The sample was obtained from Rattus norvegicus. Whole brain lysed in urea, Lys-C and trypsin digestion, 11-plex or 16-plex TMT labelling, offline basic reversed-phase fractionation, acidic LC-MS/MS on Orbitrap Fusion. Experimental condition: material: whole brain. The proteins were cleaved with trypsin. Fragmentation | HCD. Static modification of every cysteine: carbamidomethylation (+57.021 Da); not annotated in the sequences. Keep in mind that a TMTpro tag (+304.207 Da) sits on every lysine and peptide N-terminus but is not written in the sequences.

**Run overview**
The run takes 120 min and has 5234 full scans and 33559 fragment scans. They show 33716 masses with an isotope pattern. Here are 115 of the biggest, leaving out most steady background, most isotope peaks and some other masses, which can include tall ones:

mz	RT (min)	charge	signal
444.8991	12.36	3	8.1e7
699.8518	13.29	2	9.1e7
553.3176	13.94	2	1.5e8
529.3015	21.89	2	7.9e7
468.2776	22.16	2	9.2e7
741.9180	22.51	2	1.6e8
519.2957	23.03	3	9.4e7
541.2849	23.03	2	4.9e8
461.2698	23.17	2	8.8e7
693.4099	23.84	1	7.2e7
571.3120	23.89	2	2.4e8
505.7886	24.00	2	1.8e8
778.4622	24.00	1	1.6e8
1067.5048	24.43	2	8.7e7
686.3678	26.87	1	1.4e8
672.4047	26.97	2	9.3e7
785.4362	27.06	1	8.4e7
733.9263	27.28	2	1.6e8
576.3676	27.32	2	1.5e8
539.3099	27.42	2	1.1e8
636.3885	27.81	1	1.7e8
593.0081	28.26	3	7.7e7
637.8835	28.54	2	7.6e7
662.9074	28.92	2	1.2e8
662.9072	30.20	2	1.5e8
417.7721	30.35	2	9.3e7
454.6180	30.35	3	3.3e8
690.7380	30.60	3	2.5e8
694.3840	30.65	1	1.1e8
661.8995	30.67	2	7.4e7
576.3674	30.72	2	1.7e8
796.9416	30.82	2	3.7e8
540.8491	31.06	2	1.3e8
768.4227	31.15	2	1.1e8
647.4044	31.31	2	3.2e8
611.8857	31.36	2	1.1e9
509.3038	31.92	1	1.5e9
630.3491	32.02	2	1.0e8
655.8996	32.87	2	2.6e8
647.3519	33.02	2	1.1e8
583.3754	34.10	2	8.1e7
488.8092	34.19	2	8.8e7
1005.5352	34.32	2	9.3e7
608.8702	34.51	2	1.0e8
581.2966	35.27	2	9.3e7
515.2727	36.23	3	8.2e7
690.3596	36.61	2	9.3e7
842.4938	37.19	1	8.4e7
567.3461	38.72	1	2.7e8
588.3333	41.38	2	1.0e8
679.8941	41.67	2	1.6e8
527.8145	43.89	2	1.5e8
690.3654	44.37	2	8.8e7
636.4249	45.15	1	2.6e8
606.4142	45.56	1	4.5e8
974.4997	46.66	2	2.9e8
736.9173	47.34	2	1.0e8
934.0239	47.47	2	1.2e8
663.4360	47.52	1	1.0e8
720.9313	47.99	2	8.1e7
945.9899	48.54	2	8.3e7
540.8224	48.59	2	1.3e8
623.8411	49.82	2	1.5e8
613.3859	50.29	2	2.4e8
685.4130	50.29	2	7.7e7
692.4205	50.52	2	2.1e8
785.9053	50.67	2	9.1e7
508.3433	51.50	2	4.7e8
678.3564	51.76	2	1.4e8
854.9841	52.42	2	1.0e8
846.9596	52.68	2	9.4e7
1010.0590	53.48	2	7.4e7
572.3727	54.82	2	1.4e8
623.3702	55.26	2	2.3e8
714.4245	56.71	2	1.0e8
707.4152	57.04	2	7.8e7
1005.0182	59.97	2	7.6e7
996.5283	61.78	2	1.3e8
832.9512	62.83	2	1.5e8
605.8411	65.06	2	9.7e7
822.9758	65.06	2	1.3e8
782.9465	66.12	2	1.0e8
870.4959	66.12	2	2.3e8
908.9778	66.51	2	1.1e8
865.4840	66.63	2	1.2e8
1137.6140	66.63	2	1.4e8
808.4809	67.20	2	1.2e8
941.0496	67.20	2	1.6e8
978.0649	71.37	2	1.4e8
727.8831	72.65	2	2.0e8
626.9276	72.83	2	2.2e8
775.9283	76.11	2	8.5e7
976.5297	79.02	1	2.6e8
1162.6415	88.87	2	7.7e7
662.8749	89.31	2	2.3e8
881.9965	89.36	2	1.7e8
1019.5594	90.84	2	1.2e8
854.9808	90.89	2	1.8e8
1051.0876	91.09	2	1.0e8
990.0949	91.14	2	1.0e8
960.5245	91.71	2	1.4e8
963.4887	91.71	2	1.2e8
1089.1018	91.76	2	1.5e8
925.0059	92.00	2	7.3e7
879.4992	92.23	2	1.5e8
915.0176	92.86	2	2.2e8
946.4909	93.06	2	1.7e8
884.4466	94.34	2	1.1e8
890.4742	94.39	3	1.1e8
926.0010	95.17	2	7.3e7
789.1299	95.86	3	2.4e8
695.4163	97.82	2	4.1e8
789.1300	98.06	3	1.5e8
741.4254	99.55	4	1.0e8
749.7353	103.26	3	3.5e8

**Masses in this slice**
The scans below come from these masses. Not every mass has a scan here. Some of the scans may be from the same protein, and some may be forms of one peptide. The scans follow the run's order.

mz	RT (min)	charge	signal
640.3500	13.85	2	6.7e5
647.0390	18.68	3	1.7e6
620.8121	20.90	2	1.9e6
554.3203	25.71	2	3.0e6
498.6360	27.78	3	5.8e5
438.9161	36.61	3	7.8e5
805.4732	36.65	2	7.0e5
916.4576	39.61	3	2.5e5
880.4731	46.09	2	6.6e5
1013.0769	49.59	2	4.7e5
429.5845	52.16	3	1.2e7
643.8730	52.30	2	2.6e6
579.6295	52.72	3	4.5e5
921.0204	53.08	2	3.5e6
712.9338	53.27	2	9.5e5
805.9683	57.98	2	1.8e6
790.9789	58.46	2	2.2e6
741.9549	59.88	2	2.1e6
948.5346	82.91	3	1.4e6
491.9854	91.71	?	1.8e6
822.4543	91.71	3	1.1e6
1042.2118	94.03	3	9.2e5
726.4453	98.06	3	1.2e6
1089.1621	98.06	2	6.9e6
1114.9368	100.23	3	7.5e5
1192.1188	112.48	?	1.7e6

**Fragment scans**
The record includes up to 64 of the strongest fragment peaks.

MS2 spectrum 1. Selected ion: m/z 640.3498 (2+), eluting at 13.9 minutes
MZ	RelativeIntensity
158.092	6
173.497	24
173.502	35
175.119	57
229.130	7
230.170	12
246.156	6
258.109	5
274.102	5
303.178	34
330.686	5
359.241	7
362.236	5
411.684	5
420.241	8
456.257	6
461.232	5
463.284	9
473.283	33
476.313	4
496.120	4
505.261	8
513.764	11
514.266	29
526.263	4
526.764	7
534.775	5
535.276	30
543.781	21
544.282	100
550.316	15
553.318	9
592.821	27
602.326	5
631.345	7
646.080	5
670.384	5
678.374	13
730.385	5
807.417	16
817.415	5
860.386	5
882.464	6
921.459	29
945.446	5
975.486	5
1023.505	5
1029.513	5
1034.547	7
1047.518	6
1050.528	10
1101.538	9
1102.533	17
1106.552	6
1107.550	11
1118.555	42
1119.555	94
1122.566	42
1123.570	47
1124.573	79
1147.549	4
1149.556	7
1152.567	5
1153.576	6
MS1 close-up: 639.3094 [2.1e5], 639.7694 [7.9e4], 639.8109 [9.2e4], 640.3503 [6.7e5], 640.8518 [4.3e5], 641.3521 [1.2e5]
Candidates:
  GTSQENIAR (0.99)
Annotated peaks:
158.092 y1-NH3
175.119 y1
229.130 y2-NH3
246.156 y2
359.241 y3
362.236 b1
456.257 y4-NH3
463.284 b2
473.283 y4
550.316 b3
602.326 y5
631.345 precursor-H2O 2+
678.374 b4
730.385 y6
807.417 b5
817.415 y7
921.459 b6
1034.547 b7

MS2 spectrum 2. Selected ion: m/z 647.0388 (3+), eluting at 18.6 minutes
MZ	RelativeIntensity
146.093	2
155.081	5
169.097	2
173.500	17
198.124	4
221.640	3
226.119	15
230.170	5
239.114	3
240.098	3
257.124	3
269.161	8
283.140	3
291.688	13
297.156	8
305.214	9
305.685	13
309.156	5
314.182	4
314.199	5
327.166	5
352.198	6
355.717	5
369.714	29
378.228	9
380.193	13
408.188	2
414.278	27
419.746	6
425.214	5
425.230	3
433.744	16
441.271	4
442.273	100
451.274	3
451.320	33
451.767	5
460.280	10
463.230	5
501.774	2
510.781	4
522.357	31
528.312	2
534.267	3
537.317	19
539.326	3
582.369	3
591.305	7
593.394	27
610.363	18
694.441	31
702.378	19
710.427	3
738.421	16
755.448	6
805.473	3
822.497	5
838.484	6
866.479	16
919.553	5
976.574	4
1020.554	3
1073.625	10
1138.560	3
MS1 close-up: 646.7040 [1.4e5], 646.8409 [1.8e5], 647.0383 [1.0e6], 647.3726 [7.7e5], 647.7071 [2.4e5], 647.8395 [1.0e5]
Candidates:
  HPAQQPGPQTAAK (0.99)
Annotated peaks:
155.081 internal PG
169.097 internal PA
198.124 internal QP-CO
221.640 b1 2+
226.119 internal QP
257.124 internal QQ
283.140 internal QPG
297.156 internal PAQ
305.214 whole tag
305.685 b3 2+
309.156 internal PQT-H2O
327.166 internal PQT
369.714 b4 2+
380.193 internal QPGP
414.278 a1
425.214 internal PAQQ
425.230 b5-NH3 2+
433.744 b5 2+
442.273 b1
451.274 y6-H2O 2+
451.320 y1
451.767 y6-NH3 2+
460.280 y6 2+
501.774 b7-H2O 2+
510.781 b7 2+
522.357 y2
528.312 y8-H2O 2+
537.317 y8 2+
539.326 b2
582.369 a3
593.394 y3
610.363 b3
694.441 y4
710.427 a4
738.421 b4
805.473 y5-NH3
822.497 y5
838.484 a5
866.479 b5
919.553 y6
976.574 y7
1020.554 b7
1073.625 y8

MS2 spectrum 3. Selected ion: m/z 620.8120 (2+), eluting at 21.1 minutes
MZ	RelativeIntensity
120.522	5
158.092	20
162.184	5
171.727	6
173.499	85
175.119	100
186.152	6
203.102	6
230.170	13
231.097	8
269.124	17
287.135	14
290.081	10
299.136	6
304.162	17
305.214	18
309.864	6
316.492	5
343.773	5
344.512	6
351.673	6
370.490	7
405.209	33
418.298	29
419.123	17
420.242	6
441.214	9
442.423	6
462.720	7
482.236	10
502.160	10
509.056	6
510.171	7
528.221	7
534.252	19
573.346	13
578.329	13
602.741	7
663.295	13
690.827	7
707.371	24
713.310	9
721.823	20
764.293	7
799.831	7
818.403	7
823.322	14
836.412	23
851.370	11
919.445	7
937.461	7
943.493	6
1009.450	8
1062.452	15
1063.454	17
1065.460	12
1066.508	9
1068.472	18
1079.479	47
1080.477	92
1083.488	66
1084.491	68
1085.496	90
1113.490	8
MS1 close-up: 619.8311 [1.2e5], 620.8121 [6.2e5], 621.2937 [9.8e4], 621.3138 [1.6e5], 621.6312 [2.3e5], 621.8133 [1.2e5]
Candidates:
  LCEETER (0.99)
Annotated peaks:
158.092 y1-NH3
175.119 y1
287.135 y2-NH3
304.162 y2
305.214 whole tag
405.209 y3
418.298 b1
419.123 internal CEE
534.252 y4
578.329 b2
663.295 y5
707.371 b3
818.403 b4-H2O
823.322 y6
836.412 b4
919.445 b5-H2O
937.461 b5
1066.508 b6

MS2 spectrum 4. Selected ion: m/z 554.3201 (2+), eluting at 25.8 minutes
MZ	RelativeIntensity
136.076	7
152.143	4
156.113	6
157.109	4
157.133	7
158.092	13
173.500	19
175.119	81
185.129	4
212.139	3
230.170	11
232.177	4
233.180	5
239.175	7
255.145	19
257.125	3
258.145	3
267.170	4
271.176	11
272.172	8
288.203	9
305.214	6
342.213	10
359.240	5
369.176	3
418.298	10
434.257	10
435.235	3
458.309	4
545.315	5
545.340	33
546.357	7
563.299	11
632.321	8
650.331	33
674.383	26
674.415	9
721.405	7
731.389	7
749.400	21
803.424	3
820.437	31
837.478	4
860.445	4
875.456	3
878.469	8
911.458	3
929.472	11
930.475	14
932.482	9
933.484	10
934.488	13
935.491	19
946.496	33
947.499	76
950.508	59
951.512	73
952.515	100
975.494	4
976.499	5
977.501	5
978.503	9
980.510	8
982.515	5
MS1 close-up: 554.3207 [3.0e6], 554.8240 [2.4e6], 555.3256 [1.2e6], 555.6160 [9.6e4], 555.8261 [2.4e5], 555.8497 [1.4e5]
Candidates:
  EESGLIR (0.90)
Annotated peaks:
157.109 y1-H2O
158.092 y1-NH3
175.119 y1
258.145 internal SGL
271.176 y2-NH3
288.203 y2
305.214 whole tag
434.257 b1
458.309 y4
545.315 precursor-H2O 2+
545.340 y5
563.299 b2
632.321 b3-H2O
650.331 b3
674.383 y6
820.437 b5

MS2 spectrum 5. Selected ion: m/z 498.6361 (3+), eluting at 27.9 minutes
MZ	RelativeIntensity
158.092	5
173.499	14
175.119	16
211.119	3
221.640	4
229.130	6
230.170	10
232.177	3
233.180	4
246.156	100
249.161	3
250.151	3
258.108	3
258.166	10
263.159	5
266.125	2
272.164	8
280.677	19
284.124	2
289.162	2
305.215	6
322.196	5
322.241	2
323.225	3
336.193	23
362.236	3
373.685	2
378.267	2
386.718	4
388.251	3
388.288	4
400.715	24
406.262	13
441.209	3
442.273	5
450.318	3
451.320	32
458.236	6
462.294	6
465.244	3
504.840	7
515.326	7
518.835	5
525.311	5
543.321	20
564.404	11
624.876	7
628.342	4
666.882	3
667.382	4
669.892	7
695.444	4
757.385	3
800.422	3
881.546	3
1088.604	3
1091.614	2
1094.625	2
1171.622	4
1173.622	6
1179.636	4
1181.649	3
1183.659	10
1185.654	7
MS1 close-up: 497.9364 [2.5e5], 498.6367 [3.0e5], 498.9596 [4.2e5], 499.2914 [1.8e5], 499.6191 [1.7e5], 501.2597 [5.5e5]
Candidates:
  KEGIPDAR (0.99)
Annotated peaks:
158.092 y1-NH3
175.119 y1
229.130 y2-NH3
246.156 y2
284.124 internal PDA
305.215 whole tag
441.209 y4-NH3
458.236 y4
462.294 b3 2+
518.835 b4 2+
624.876 b6 2+
628.342 y6
757.385 y7

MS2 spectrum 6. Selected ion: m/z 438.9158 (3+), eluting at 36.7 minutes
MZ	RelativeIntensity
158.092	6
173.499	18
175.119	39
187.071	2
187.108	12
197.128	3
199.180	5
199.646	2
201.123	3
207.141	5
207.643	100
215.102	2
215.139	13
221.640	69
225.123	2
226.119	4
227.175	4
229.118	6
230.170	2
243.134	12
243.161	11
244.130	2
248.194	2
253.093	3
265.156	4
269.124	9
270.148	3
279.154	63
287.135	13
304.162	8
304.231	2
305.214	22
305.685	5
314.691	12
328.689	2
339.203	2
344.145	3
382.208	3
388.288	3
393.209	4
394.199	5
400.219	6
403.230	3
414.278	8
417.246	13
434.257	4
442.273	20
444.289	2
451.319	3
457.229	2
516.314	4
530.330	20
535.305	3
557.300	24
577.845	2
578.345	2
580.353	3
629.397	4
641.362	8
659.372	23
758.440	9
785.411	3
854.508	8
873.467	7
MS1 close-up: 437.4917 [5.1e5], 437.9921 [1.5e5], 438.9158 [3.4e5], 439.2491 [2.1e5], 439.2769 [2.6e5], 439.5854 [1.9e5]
Candidates:
  HDVELLER (0.99)
Annotated peaks:
158.092 y1-NH3
175.119 y1
187.108 internal DV-CO
199.180 internal LL-CO
201.123 internal VE-CO
215.102 internal DV
215.139 internal EL-CO
221.640 b1 2+
225.123 internal EL-H2O
227.175 internal LL
229.118 internal VE
243.134 internal EL
270.148 b2-H2O 2+
279.154 b2 2+
287.135 y2-NH3
304.162 y2
305.214 whole tag
328.689 b3 2+
344.145 internal DVE
393.209 b4 2+
400.219 y3-NH3
414.278 a1
417.246 y3
442.273 b1
457.229 internal DVEL
530.330 y4
557.300 b2
641.362 y5-H2O
659.372 y5
758.440 y6
785.411 b4
873.467 y7

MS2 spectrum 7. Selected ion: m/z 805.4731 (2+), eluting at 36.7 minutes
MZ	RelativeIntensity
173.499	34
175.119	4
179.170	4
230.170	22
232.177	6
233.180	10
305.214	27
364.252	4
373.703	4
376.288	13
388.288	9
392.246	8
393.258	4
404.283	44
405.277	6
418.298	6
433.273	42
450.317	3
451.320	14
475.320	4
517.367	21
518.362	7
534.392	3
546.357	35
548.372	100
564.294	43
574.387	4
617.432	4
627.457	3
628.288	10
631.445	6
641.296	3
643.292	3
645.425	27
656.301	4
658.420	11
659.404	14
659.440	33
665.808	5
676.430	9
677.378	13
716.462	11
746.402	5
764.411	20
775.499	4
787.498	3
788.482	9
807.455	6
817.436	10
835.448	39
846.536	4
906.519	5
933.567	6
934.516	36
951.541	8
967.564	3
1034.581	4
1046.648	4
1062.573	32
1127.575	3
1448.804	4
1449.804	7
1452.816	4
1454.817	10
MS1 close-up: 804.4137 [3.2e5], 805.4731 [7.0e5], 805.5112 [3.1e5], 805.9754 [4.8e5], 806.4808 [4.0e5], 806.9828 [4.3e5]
Candidates:
  SGDISAVQPK (0.99)
Annotated peaks:
305.214 whole tag
364.252 a1
392.246 b1
451.320 y1
548.372 y2
564.294 b3
658.420 y3-H2O
659.404 y3-NH3
676.430 y3
677.378 b4
746.402 b5-H2O
764.411 b5
775.499 y4
807.455 a6
817.436 b6-H2O
835.448 b6
846.536 y5
906.519 a7
933.567 y6
934.516 b7
1034.581 a8
1046.648 y7
1062.573 b8

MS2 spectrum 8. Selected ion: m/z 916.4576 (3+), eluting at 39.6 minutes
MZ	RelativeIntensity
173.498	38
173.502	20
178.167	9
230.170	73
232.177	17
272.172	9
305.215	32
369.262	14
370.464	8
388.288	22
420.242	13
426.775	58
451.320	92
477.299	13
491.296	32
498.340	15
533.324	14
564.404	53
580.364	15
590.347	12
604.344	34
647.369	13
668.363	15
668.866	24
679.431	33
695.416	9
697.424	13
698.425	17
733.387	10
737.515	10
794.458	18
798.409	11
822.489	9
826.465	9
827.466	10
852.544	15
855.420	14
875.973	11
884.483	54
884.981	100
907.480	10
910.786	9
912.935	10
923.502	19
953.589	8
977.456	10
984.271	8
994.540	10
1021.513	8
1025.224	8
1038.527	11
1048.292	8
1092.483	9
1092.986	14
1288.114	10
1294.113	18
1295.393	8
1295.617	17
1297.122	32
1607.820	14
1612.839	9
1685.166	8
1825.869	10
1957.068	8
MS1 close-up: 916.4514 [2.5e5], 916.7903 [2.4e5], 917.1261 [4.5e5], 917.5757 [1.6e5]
Candidates:
  KDEPEEEEDDEDDLK (0.99)
Annotated peaks:
305.215 whole tag
369.262 b1 2+
426.775 b2 2+
451.320 y1
491.296 b3 2+
564.404 y2
604.344 b5 2+
668.866 b6 2+
679.431 y3
733.387 b7 2+
737.515 b1
794.458 y4
852.544 b2
855.420 b9 2+
910.786 precursor-NH3 3+
912.935 b10 2+
923.502 y5
953.589 a3
977.456 b11 2+
1038.527 y6
1092.483 b13 2+
1092.986 b13 2+ isotope

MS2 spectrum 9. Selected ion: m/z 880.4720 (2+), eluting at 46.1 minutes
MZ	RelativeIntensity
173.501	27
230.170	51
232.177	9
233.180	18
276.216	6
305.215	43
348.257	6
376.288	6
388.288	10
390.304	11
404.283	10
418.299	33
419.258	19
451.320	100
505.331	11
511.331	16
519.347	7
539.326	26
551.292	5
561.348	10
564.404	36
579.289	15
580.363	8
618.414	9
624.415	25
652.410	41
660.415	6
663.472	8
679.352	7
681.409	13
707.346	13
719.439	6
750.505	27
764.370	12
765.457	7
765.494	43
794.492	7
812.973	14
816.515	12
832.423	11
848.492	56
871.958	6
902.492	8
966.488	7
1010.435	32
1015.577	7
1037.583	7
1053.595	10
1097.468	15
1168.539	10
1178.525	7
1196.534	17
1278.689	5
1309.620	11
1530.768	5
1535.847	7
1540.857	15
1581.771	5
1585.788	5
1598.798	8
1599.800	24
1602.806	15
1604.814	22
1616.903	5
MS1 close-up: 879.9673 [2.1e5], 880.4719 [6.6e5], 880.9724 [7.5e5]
Candidates:
  NCQGMDSVIK (0.99)
Annotated peaks:
305.215 whole tag
419.258 b1
451.320 y1
551.292 a2
564.404 y2
579.289 b2
663.472 y3
679.352 a3
707.346 b3
750.505 y4
764.370 b4
871.958 precursor-NH3 2+
1010.435 b6
1053.595 y7
1097.468 b7
1168.539 a8
1178.525 b8-H2O
1196.534 b8
1309.620 b9

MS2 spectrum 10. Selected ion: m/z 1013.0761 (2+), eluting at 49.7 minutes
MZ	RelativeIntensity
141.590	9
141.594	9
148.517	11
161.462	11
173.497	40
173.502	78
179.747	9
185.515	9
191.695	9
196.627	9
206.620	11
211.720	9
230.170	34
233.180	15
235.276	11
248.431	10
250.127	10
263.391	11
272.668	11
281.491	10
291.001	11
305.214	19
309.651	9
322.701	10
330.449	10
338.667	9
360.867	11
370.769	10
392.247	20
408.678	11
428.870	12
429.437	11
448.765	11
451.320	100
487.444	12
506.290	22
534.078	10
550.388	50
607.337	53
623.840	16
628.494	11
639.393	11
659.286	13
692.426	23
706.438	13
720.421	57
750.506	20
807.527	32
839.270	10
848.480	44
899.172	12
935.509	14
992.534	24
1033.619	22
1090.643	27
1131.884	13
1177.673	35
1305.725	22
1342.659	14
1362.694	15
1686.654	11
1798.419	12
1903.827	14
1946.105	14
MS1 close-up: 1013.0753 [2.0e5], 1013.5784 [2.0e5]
Candidates:
  SNTIQSGPEGSLVK (0.99)
Annotated peaks:
305.214 whole tag
392.247 b1
451.320 y1
506.290 b2
550.388 y2
607.337 b3
692.426 a4
720.421 b4
750.506 y4
807.527 y5
848.480 b5
935.509 b6
992.534 b7
1033.619 y7
1090.643 y8
1177.673 y9
1305.725 y10
1362.694 b11

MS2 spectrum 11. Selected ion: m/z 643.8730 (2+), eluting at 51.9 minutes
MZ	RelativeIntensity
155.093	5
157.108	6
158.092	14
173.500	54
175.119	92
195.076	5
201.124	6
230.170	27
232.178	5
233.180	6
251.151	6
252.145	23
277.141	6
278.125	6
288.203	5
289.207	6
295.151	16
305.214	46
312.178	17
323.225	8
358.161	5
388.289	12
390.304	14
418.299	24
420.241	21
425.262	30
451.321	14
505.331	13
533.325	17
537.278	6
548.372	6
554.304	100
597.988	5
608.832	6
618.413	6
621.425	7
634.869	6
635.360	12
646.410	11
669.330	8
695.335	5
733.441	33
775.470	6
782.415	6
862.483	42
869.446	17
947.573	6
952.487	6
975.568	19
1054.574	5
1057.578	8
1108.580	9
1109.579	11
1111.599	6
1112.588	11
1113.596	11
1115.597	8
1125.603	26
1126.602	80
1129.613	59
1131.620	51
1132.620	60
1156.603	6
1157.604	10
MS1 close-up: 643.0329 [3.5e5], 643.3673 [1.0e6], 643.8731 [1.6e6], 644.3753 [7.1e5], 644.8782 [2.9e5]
Candidates:
  LSLDELHR (0.99)
Annotated peaks:
157.108 y1-H2O
158.092 y1-NH3
175.119 y1
201.124 internal SL
251.151 internal LH
295.151 y2-NH3
305.214 whole tag
312.178 y2
358.161 internal LDE
390.304 a1
418.299 b1
425.262 y3
505.331 b2
537.278 y4-NH3
554.304 y4
618.413 b3
634.869 precursor-H2O 2+
635.360 precursor-NH3 2+
669.330 y5
733.441 b4
782.415 y6
862.483 b5
869.446 y7
947.573 a6
975.568 b6

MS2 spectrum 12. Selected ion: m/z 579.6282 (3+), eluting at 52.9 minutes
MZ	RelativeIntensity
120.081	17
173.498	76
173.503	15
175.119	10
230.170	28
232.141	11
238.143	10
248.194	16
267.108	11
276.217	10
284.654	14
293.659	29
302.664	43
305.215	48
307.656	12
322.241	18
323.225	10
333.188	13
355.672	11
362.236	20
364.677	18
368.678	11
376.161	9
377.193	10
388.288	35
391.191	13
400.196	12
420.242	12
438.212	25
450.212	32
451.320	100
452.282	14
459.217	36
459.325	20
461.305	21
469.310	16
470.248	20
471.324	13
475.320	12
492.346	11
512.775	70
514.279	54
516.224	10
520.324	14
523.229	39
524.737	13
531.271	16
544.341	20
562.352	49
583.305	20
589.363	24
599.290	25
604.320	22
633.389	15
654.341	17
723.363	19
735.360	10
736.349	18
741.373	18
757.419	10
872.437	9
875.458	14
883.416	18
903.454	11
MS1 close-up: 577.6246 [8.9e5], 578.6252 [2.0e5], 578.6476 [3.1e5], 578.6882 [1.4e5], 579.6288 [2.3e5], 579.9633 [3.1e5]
Candidates:
  DYASIFHEHTGR (0.99)
Annotated peaks:
120.081 imm(F)
175.119 y1
232.141 y2
305.215 whole tag
333.188 y3
368.678 y6 2+
420.242 b1
470.248 y4
583.305 b2
599.290 y5
654.341 b3
723.363 b4-H2O
736.349 y6
741.373 b4
883.416 y7

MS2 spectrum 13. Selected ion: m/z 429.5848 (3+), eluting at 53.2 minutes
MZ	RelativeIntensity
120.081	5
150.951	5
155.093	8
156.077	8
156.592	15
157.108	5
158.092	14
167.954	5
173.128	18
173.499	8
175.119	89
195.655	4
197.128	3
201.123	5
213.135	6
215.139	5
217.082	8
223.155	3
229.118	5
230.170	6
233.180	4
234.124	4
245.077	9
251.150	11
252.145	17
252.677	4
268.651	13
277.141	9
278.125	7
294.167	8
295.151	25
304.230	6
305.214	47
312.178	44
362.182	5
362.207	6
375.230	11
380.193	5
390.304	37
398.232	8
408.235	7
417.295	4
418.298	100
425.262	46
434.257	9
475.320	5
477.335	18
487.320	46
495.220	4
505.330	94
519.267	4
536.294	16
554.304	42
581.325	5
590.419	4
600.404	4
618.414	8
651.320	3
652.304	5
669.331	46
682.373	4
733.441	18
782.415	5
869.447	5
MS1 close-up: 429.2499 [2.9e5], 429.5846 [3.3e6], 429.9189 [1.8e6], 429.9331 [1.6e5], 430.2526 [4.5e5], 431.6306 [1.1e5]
Same neutral mass as scan 11, in a different charge state. Shared peaks include scan 11's b4, y1, y2, y3, y4, y5, y6 and y7.
Candidates:
  LSLDELHR (0.99)
Annotated peaks:
156.592 y2 2+
157.108 y1-H2O
158.092 y1-NH3
173.128 internal SL-CO
175.119 y1
201.123 internal SL
213.135 y3 2+
217.082 internal DE-CO
223.155 internal LH-CO
229.118 internal LD
245.077 internal DE
251.150 internal LH
268.651 y4-H2O 2+
294.167 y2-H2O
295.151 y2-NH3
305.214 whole tag
312.178 y2
362.182 internal ELH-H2O
380.193 internal ELH
390.304 a1
408.235 y3-NH3
418.298 b1
425.262 y3
477.335 a2
487.320 b2-H2O
495.220 internal DELH
505.330 b2
536.294 y4-H2O
554.304 y4
590.419 a3
600.404 b3-H2O
618.414 b3
651.320 y5-H2O
652.304 y5-NH3
669.331 y5
733.441 b4
782.415 y6
869.447 y7

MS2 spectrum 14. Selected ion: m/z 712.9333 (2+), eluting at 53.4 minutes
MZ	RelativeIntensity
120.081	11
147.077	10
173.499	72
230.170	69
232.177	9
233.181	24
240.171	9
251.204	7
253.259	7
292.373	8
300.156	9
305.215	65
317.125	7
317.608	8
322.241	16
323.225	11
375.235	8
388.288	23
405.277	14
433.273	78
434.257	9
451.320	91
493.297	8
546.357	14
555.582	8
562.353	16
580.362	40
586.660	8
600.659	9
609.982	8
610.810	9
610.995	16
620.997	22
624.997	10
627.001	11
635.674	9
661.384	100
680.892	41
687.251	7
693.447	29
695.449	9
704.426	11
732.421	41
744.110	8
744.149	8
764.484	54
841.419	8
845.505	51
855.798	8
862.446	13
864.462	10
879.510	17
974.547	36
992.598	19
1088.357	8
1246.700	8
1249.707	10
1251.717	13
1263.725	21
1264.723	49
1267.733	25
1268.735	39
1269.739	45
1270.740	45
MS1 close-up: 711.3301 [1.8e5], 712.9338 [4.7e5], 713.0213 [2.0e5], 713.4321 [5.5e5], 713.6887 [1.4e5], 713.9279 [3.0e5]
Candidates:
  QLDALEK (0.55)
  QLDAIEK (0.40)
Annotated peaks (best match):
300.156 internal LDA
305.215 whole tag
405.277 a1
433.273 b1
451.320 y1
546.357 b2
562.353 y2-H2O
580.362 y2
661.384 b3
693.447 y3
704.426 precursor-NH3 2+
732.421 b4
764.484 y4
845.505 b5
879.510 y5
974.547 b6
992.598 y6

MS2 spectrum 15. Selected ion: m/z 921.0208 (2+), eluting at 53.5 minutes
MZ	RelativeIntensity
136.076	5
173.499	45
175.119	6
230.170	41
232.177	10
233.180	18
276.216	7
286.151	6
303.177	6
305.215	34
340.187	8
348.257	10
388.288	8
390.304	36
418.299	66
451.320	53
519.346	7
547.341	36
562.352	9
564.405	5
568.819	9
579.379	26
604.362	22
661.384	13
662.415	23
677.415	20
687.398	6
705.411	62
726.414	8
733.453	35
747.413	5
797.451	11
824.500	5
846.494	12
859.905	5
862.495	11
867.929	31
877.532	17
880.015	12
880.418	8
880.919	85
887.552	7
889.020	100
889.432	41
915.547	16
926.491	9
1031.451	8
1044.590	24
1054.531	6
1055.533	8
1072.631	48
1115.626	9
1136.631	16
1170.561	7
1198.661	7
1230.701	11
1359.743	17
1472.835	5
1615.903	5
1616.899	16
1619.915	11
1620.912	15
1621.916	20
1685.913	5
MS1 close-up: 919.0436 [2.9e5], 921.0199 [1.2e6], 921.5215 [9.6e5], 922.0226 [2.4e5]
Candidates:
  IEGTPLEAM(+15.99)QK (0.99)
Annotated peaks:
305.215 whole tag
340.187 internal PLE
390.304 a1
418.299 b1
451.320 y1
519.346 a2
547.341 b2
562.352 y2-NH3
568.819 y7 2+
579.379 y2
604.362 b3
662.415 y3-CH4SO
677.415 a4
687.398 b4-H2O
705.411 b4
726.414 y3
733.453 y4-CH4SO
797.451 y4
862.495 y5-CH4SO
887.552 a6
889.020 precursor-CH4SO 2+
915.547 b6
926.491 y5
1044.590 b7
1072.631 y7-CH4SO
1115.626 b8
1136.631 y7
1198.661 b9-CH4SO
1230.701 y9-CH4SO
1359.743 y10-CH4SO

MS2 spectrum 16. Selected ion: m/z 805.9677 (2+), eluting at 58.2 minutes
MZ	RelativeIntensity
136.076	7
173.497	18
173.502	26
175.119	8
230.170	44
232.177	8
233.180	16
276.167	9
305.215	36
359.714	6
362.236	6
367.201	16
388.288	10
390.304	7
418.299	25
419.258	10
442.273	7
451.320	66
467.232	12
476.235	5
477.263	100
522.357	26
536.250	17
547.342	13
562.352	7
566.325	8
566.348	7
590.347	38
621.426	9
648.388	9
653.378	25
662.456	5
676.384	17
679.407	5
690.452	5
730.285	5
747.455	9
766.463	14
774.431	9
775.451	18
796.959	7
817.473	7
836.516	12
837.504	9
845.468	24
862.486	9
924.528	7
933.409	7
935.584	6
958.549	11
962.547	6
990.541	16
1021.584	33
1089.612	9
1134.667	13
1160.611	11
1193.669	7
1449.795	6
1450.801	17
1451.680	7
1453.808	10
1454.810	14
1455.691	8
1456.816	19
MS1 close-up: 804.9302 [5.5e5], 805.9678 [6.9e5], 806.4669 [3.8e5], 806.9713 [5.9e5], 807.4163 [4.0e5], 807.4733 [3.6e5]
Candidates:
  GDLPSALSDK (0.99)
Annotated peaks:
305.215 whole tag
362.236 b1
419.258 y5 2+
451.320 y1
477.263 b2
562.352 a3
566.348 y2
590.347 b3
653.378 y3
766.463 y4
774.431 b5
796.959 precursor-H2O 2+
817.473 a6
837.504 y5
845.468 b6
924.528 y6
958.549 b7
1021.584 y7
1134.667 y8
1160.611 b9

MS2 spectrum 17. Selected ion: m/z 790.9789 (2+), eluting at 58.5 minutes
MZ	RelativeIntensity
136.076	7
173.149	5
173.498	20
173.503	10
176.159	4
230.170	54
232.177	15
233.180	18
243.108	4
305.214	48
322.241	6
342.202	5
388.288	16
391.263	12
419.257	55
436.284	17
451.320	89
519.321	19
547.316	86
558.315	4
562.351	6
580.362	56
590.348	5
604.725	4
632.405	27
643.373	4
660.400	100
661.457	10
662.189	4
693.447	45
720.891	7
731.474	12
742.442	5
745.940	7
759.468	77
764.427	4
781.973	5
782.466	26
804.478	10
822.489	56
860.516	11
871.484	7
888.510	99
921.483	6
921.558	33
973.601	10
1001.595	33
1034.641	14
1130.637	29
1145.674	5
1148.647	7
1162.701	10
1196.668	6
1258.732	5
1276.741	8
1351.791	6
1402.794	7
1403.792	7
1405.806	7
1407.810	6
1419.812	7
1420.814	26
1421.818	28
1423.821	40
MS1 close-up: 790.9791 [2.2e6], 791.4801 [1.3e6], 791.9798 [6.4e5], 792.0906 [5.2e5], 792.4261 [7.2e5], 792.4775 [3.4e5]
Candidates:
  NQLVEIEK (0.99)
Annotated peaks:
305.214 whole tag
342.202 internal LVE
391.263 a1
419.257 b1
451.320 y1
519.321 a2
547.316 b2
562.351 y2-H2O
580.362 y2
632.405 a3
643.373 b3-NH3
660.400 b3
693.447 y3
731.474 a4
742.442 b4-NH3
759.468 b4
781.973 precursor-H2O 2+
782.466 precursor-NH3 2+
804.478 y4-H2O
822.489 y4
860.516 a5
871.484 b5-NH3
888.510 b5
921.558 y5
973.601 a6
1001.595 b6
1034.641 y6
1130.637 b7
1145.674 y7-NH3
1162.701 y7

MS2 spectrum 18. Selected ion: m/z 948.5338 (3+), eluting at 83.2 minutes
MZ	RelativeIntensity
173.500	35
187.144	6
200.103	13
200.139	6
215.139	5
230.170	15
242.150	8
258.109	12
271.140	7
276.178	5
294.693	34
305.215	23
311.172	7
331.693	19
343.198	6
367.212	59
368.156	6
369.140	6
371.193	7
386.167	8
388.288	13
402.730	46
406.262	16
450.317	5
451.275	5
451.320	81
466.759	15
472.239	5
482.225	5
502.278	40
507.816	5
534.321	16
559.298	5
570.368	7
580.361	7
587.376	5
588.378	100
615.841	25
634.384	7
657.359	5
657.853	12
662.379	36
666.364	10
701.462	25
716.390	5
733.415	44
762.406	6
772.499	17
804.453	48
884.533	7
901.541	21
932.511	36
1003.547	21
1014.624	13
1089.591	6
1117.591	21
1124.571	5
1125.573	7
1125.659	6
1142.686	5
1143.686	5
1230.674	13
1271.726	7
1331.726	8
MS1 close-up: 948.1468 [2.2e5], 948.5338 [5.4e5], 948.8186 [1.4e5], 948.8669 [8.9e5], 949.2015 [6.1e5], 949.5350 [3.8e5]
Candidates:
  TQQAAQANITLQEQIEAIHK (0.99)
Annotated peaks:
187.144 internal IT-CO
200.103 internal QA
215.139 internal IT
242.150 internal LQ
258.109 internal QE
271.140 internal QAA
294.693 y2 2+
305.215 whole tag
343.198 internal TLQ
368.156 internal QEQ-H2O
371.193 internal LQE
386.167 internal QEQ
406.262 b1
451.275 y5 2+
451.320 y1
472.239 internal TLQE
507.816 y6 2+
534.321 b2
570.368 y2-H2O
588.378 y2
634.384 a3
662.379 b3
701.462 y3
716.390 b4-NH3
733.415 b4
772.499 y4
804.453 b5
901.541 y5
932.511 b6
1003.547 b7
1014.624 y6
1089.591 a8
1117.591 b8
1125.659 y7-NH3
1142.686 y7
1143.686 y7 isotope
1230.674 b9
1271.726 y8
1331.726 b10

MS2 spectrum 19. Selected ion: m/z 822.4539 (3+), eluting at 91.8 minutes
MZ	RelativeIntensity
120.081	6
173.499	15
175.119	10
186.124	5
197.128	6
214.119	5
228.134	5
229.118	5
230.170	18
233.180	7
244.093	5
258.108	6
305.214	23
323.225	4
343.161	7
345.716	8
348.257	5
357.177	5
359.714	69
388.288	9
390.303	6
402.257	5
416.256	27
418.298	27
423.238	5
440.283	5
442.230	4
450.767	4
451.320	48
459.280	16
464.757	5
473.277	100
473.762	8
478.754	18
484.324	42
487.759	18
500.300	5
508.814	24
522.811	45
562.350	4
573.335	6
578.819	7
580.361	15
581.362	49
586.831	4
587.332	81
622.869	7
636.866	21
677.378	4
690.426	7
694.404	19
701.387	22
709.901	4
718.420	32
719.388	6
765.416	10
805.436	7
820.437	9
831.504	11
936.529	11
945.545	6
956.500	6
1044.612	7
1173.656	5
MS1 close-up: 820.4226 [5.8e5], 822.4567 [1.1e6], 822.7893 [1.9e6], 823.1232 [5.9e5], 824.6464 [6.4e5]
Candidates:
  IYHLNVEVEQIENEK (0.99)
Annotated peaks:
186.124 internal NV-CO
214.119 internal NV
228.134 internal LN
229.118 internal VE
244.093 internal EN
258.108 internal EQ
305.214 whole tag
343.161 internal NVE
357.177 internal VEQ
359.714 b3 2+
390.303 a1
416.256 b4 2+
418.298 b1
442.230 internal NVEV
451.320 y1
473.277 b5 2+
522.811 b6 2+
562.350 y2-H2O
578.819 b7-NH3 2+
580.361 y2
581.362 b2
587.332 b7 2+
636.866 b8 2+
677.378 y3-NH3
690.426 a3
694.404 y3
701.387 b9 2+
718.420 b3
765.416 b10 2+
805.436 y4-H2O
831.504 b4
936.529 y5
945.545 b5
1044.612 b6
1173.656 b7

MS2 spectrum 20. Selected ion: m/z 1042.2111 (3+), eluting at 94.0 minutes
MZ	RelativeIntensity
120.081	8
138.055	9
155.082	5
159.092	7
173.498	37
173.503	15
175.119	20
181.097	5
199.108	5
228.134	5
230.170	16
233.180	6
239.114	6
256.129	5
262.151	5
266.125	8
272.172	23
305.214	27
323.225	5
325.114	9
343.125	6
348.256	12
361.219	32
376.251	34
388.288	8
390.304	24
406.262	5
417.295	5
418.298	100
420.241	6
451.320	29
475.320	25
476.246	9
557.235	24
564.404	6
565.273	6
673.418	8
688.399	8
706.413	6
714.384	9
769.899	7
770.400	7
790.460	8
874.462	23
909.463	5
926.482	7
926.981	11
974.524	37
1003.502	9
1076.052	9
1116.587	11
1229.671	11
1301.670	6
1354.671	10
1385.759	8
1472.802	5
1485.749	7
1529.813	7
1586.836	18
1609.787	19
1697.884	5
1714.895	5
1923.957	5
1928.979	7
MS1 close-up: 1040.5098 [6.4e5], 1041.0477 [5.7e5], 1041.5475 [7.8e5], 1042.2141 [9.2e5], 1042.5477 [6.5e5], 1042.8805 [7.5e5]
Candidates:
  LPGTWDPTTHQGGSGVLLEGELVDVSR (0.99)
Annotated peaks:
155.082 internal PG
159.092 imm(W)
175.119 y1
181.097 internal PT-H2O
199.108 internal PT
239.114 internal TH
256.129 internal PGT
262.151 y2
266.125 internal HQ
305.214 whole tag
361.219 y3
390.304 a1
418.298 b1
476.246 y4
557.235 internal PGTWD
565.273 internal PTTHQ
673.418 b4
688.399 y6
769.899 b11 2+
770.400 b11 2+ isotope
874.462 y8
926.482 y18 2+
926.981 y18 2+ isotope
974.524 b6
1003.502 y9
1076.052 y21 2+
1116.587 y10
1229.671 y11
1385.759 y13
1472.802 y14
1529.813 y15
1586.836 y16
1697.884 y17-NH3
1714.895 y17

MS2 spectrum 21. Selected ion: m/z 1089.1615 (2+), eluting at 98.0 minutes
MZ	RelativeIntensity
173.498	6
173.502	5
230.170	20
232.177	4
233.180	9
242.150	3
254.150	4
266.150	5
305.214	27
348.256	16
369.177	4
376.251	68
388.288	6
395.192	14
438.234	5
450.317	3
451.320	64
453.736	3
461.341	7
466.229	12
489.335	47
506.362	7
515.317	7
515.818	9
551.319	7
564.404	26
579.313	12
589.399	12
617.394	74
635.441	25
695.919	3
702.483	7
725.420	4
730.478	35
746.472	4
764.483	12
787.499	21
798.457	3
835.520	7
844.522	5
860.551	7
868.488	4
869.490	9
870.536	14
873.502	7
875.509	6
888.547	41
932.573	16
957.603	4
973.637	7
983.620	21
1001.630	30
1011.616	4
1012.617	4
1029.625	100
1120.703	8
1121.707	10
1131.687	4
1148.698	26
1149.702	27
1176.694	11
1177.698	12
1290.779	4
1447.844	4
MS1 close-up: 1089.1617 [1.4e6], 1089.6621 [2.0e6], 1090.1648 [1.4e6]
Candidates:
  ALQLGTLFPPAEALK (0.99)
Annotated peaks:
242.150 internal LQ
266.150 internal PPA
305.214 whole tag
348.256 a1
369.177 internal PAEA
376.251 b1
395.192 internal PPAE
451.320 y1
461.341 a2
466.229 internal PPAEA
489.335 b2
515.317 y7 2+
515.818 y7 2+ isotope
564.404 y2
579.313 internal PPAEAL
589.399 a3
617.394 b3
635.441 y3
695.919 y10 2+
702.483 a4
730.478 b4
746.472 y4-H2O
764.483 y4
787.499 b5
835.520 y5
860.551 a6
870.536 b6-H2O
888.547 b6
932.573 y6
973.637 a7
983.620 b7-H2O
1001.630 b7
1011.616 y7-H2O
1012.617 y7-H2O isotope
1029.625 y7
1120.703 a8
1121.707 a8 isotope
1148.698 b8
1149.702 b8 isotope
1176.694 y8
1177.698 y8 isotope
1447.844 y11

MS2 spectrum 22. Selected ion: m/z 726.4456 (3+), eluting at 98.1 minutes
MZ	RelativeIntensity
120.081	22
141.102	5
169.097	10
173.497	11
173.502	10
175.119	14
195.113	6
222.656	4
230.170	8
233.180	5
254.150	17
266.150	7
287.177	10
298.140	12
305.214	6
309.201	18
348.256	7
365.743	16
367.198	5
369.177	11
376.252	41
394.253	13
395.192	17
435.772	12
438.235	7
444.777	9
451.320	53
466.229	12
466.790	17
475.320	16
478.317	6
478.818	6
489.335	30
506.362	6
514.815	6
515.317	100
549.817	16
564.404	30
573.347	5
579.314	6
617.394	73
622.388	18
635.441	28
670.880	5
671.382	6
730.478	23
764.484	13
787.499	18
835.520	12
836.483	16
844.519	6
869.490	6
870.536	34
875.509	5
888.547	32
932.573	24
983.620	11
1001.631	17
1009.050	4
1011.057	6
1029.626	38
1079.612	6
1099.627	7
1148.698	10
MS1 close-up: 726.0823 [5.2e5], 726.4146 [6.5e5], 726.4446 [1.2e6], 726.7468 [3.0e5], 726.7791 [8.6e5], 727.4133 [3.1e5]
Same neutral mass as scan 21, in a different charge state and at about the same time. Recurring here: that scan's y1, y2, y3, y4, y5, y6, y7 and y7 2+.
Candidates:
  ALQLGTLFPPAEALK (0.99)
Annotated peaks:
120.081 imm(F)
141.102 internal PA-CO
169.097 internal PA
195.113 internal PP
266.150 internal PPA
298.140 internal PAE
305.214 whole tag
348.256 a1
369.177 internal PAEA
376.252 b1
395.192 internal PPAE
451.320 y1
466.229 internal PPAEA
466.790 y6 2+
489.335 b2
515.317 y7 2+
564.404 y2
579.314 internal PPAEAL
617.394 b3
635.441 y3
730.478 b4
764.484 y4
787.499 b5
835.520 y5
836.483 y13-NH3 2+
870.536 b6-H2O
888.547 b6
932.573 y6
983.620 b7-H2O
1001.631 b7
1029.626 y7
1148.698 b8

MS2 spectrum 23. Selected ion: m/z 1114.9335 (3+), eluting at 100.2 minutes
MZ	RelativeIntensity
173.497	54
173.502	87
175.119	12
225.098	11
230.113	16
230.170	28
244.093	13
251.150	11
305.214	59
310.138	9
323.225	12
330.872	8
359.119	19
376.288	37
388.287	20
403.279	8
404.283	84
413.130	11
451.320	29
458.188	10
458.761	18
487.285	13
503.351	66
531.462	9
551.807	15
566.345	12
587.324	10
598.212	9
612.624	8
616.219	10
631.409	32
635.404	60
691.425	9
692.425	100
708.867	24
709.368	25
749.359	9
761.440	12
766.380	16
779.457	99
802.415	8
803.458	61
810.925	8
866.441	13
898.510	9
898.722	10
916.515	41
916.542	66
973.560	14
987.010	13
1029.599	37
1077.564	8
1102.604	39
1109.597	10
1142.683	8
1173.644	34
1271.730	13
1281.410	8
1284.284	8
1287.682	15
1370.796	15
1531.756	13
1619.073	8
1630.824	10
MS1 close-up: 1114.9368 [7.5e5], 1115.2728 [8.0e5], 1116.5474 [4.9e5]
Candidates:
  VVQGDIGEANEDVTQIVEILHSGPSK (0.90)
Annotated peaks:
225.098 internal HS
230.113 internal TQ
244.093 internal NE
251.150 internal LH
305.214 whole tag
359.119 internal NED
376.288 a1
404.283 b1
451.320 y1
458.188 internal NEDV
458.761 y6 2+
503.351 b2
631.409 b3
635.404 y3
692.425 y4
761.440 y5-H2O
779.457 y5
803.458 b5
898.510 y6-H2O
916.515 y6
916.542 b6
973.560 b7
1029.599 y7
1102.604 b8
1142.683 y8
1173.644 b9
1271.730 y9
1287.682 b10
1370.796 y10
1531.756 b12
1630.824 b13

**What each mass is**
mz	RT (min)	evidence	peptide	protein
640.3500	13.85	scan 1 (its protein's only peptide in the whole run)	GTSQENIAR	Phyh (rests on one peptide)
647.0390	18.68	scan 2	HPAQQPGPQTAAK	Pclo
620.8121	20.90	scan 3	LCEETER	Dnm3
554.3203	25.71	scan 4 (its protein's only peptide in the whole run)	EESGLIR	Celsr3 (or a close relative) (rests on one peptide)
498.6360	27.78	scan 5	KEGIPDAR	C3
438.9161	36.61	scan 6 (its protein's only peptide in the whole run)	HDVELLER	Asphd2 (rests on one peptide)
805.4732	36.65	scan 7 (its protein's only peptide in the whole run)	SGDISAVQPK	Sepsecs (rests on one peptide)
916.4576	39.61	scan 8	KDEPEEEEDDEDDLK	Wnk2
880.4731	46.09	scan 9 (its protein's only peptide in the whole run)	NCQGMDSVIK	Cdk14 (rests on one peptide)
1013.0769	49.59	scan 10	SNTIQSGPEGSLVK	Lrrc8c
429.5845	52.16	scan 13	LSLDELHR	Atp1a1
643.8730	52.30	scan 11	LSLDELHR	Atp1a1
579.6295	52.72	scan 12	DYASIFHEHTGR	Ctnna3
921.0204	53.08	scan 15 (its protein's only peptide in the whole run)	IEGTPLEAM(+15.99)QK	Ndufb3 (rests on one peptide)
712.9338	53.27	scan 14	QLDALEK (I or L uncertain)	Utrn (or a close relative)
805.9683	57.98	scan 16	GDLPSALSDK	Wnk2
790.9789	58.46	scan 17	NQLVEIEK	Hp
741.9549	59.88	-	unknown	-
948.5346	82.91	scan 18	TQQAAQANITLQEQIEAIHK	Sf3a1
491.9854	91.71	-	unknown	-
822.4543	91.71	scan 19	IYHLNVEVEQIENEK	Gucy1a2
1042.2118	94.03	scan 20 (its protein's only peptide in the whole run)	LPGTWDPTTHQGGSGVLLEGELVDVSR	Arpin (rests on one peptide)
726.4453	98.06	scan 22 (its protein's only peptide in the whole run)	ALQLGTLFPPAEALK	Eci1 (rests on one peptide)
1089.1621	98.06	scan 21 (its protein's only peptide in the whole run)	ALQLGTLFPPAEALK	Eci1 (rests on one peptide)
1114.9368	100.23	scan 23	VVQGDIGEANEDVTQIVEILHSGPSK	Ddx42
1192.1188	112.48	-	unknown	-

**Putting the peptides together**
- Scans 8 and 16: 2 peptides of non-specific serine/threonine protein kinase (Wnk2, A0A0G2KAS8). These scans cover residues 170-184 and 1550-1559 of its 2153 residues.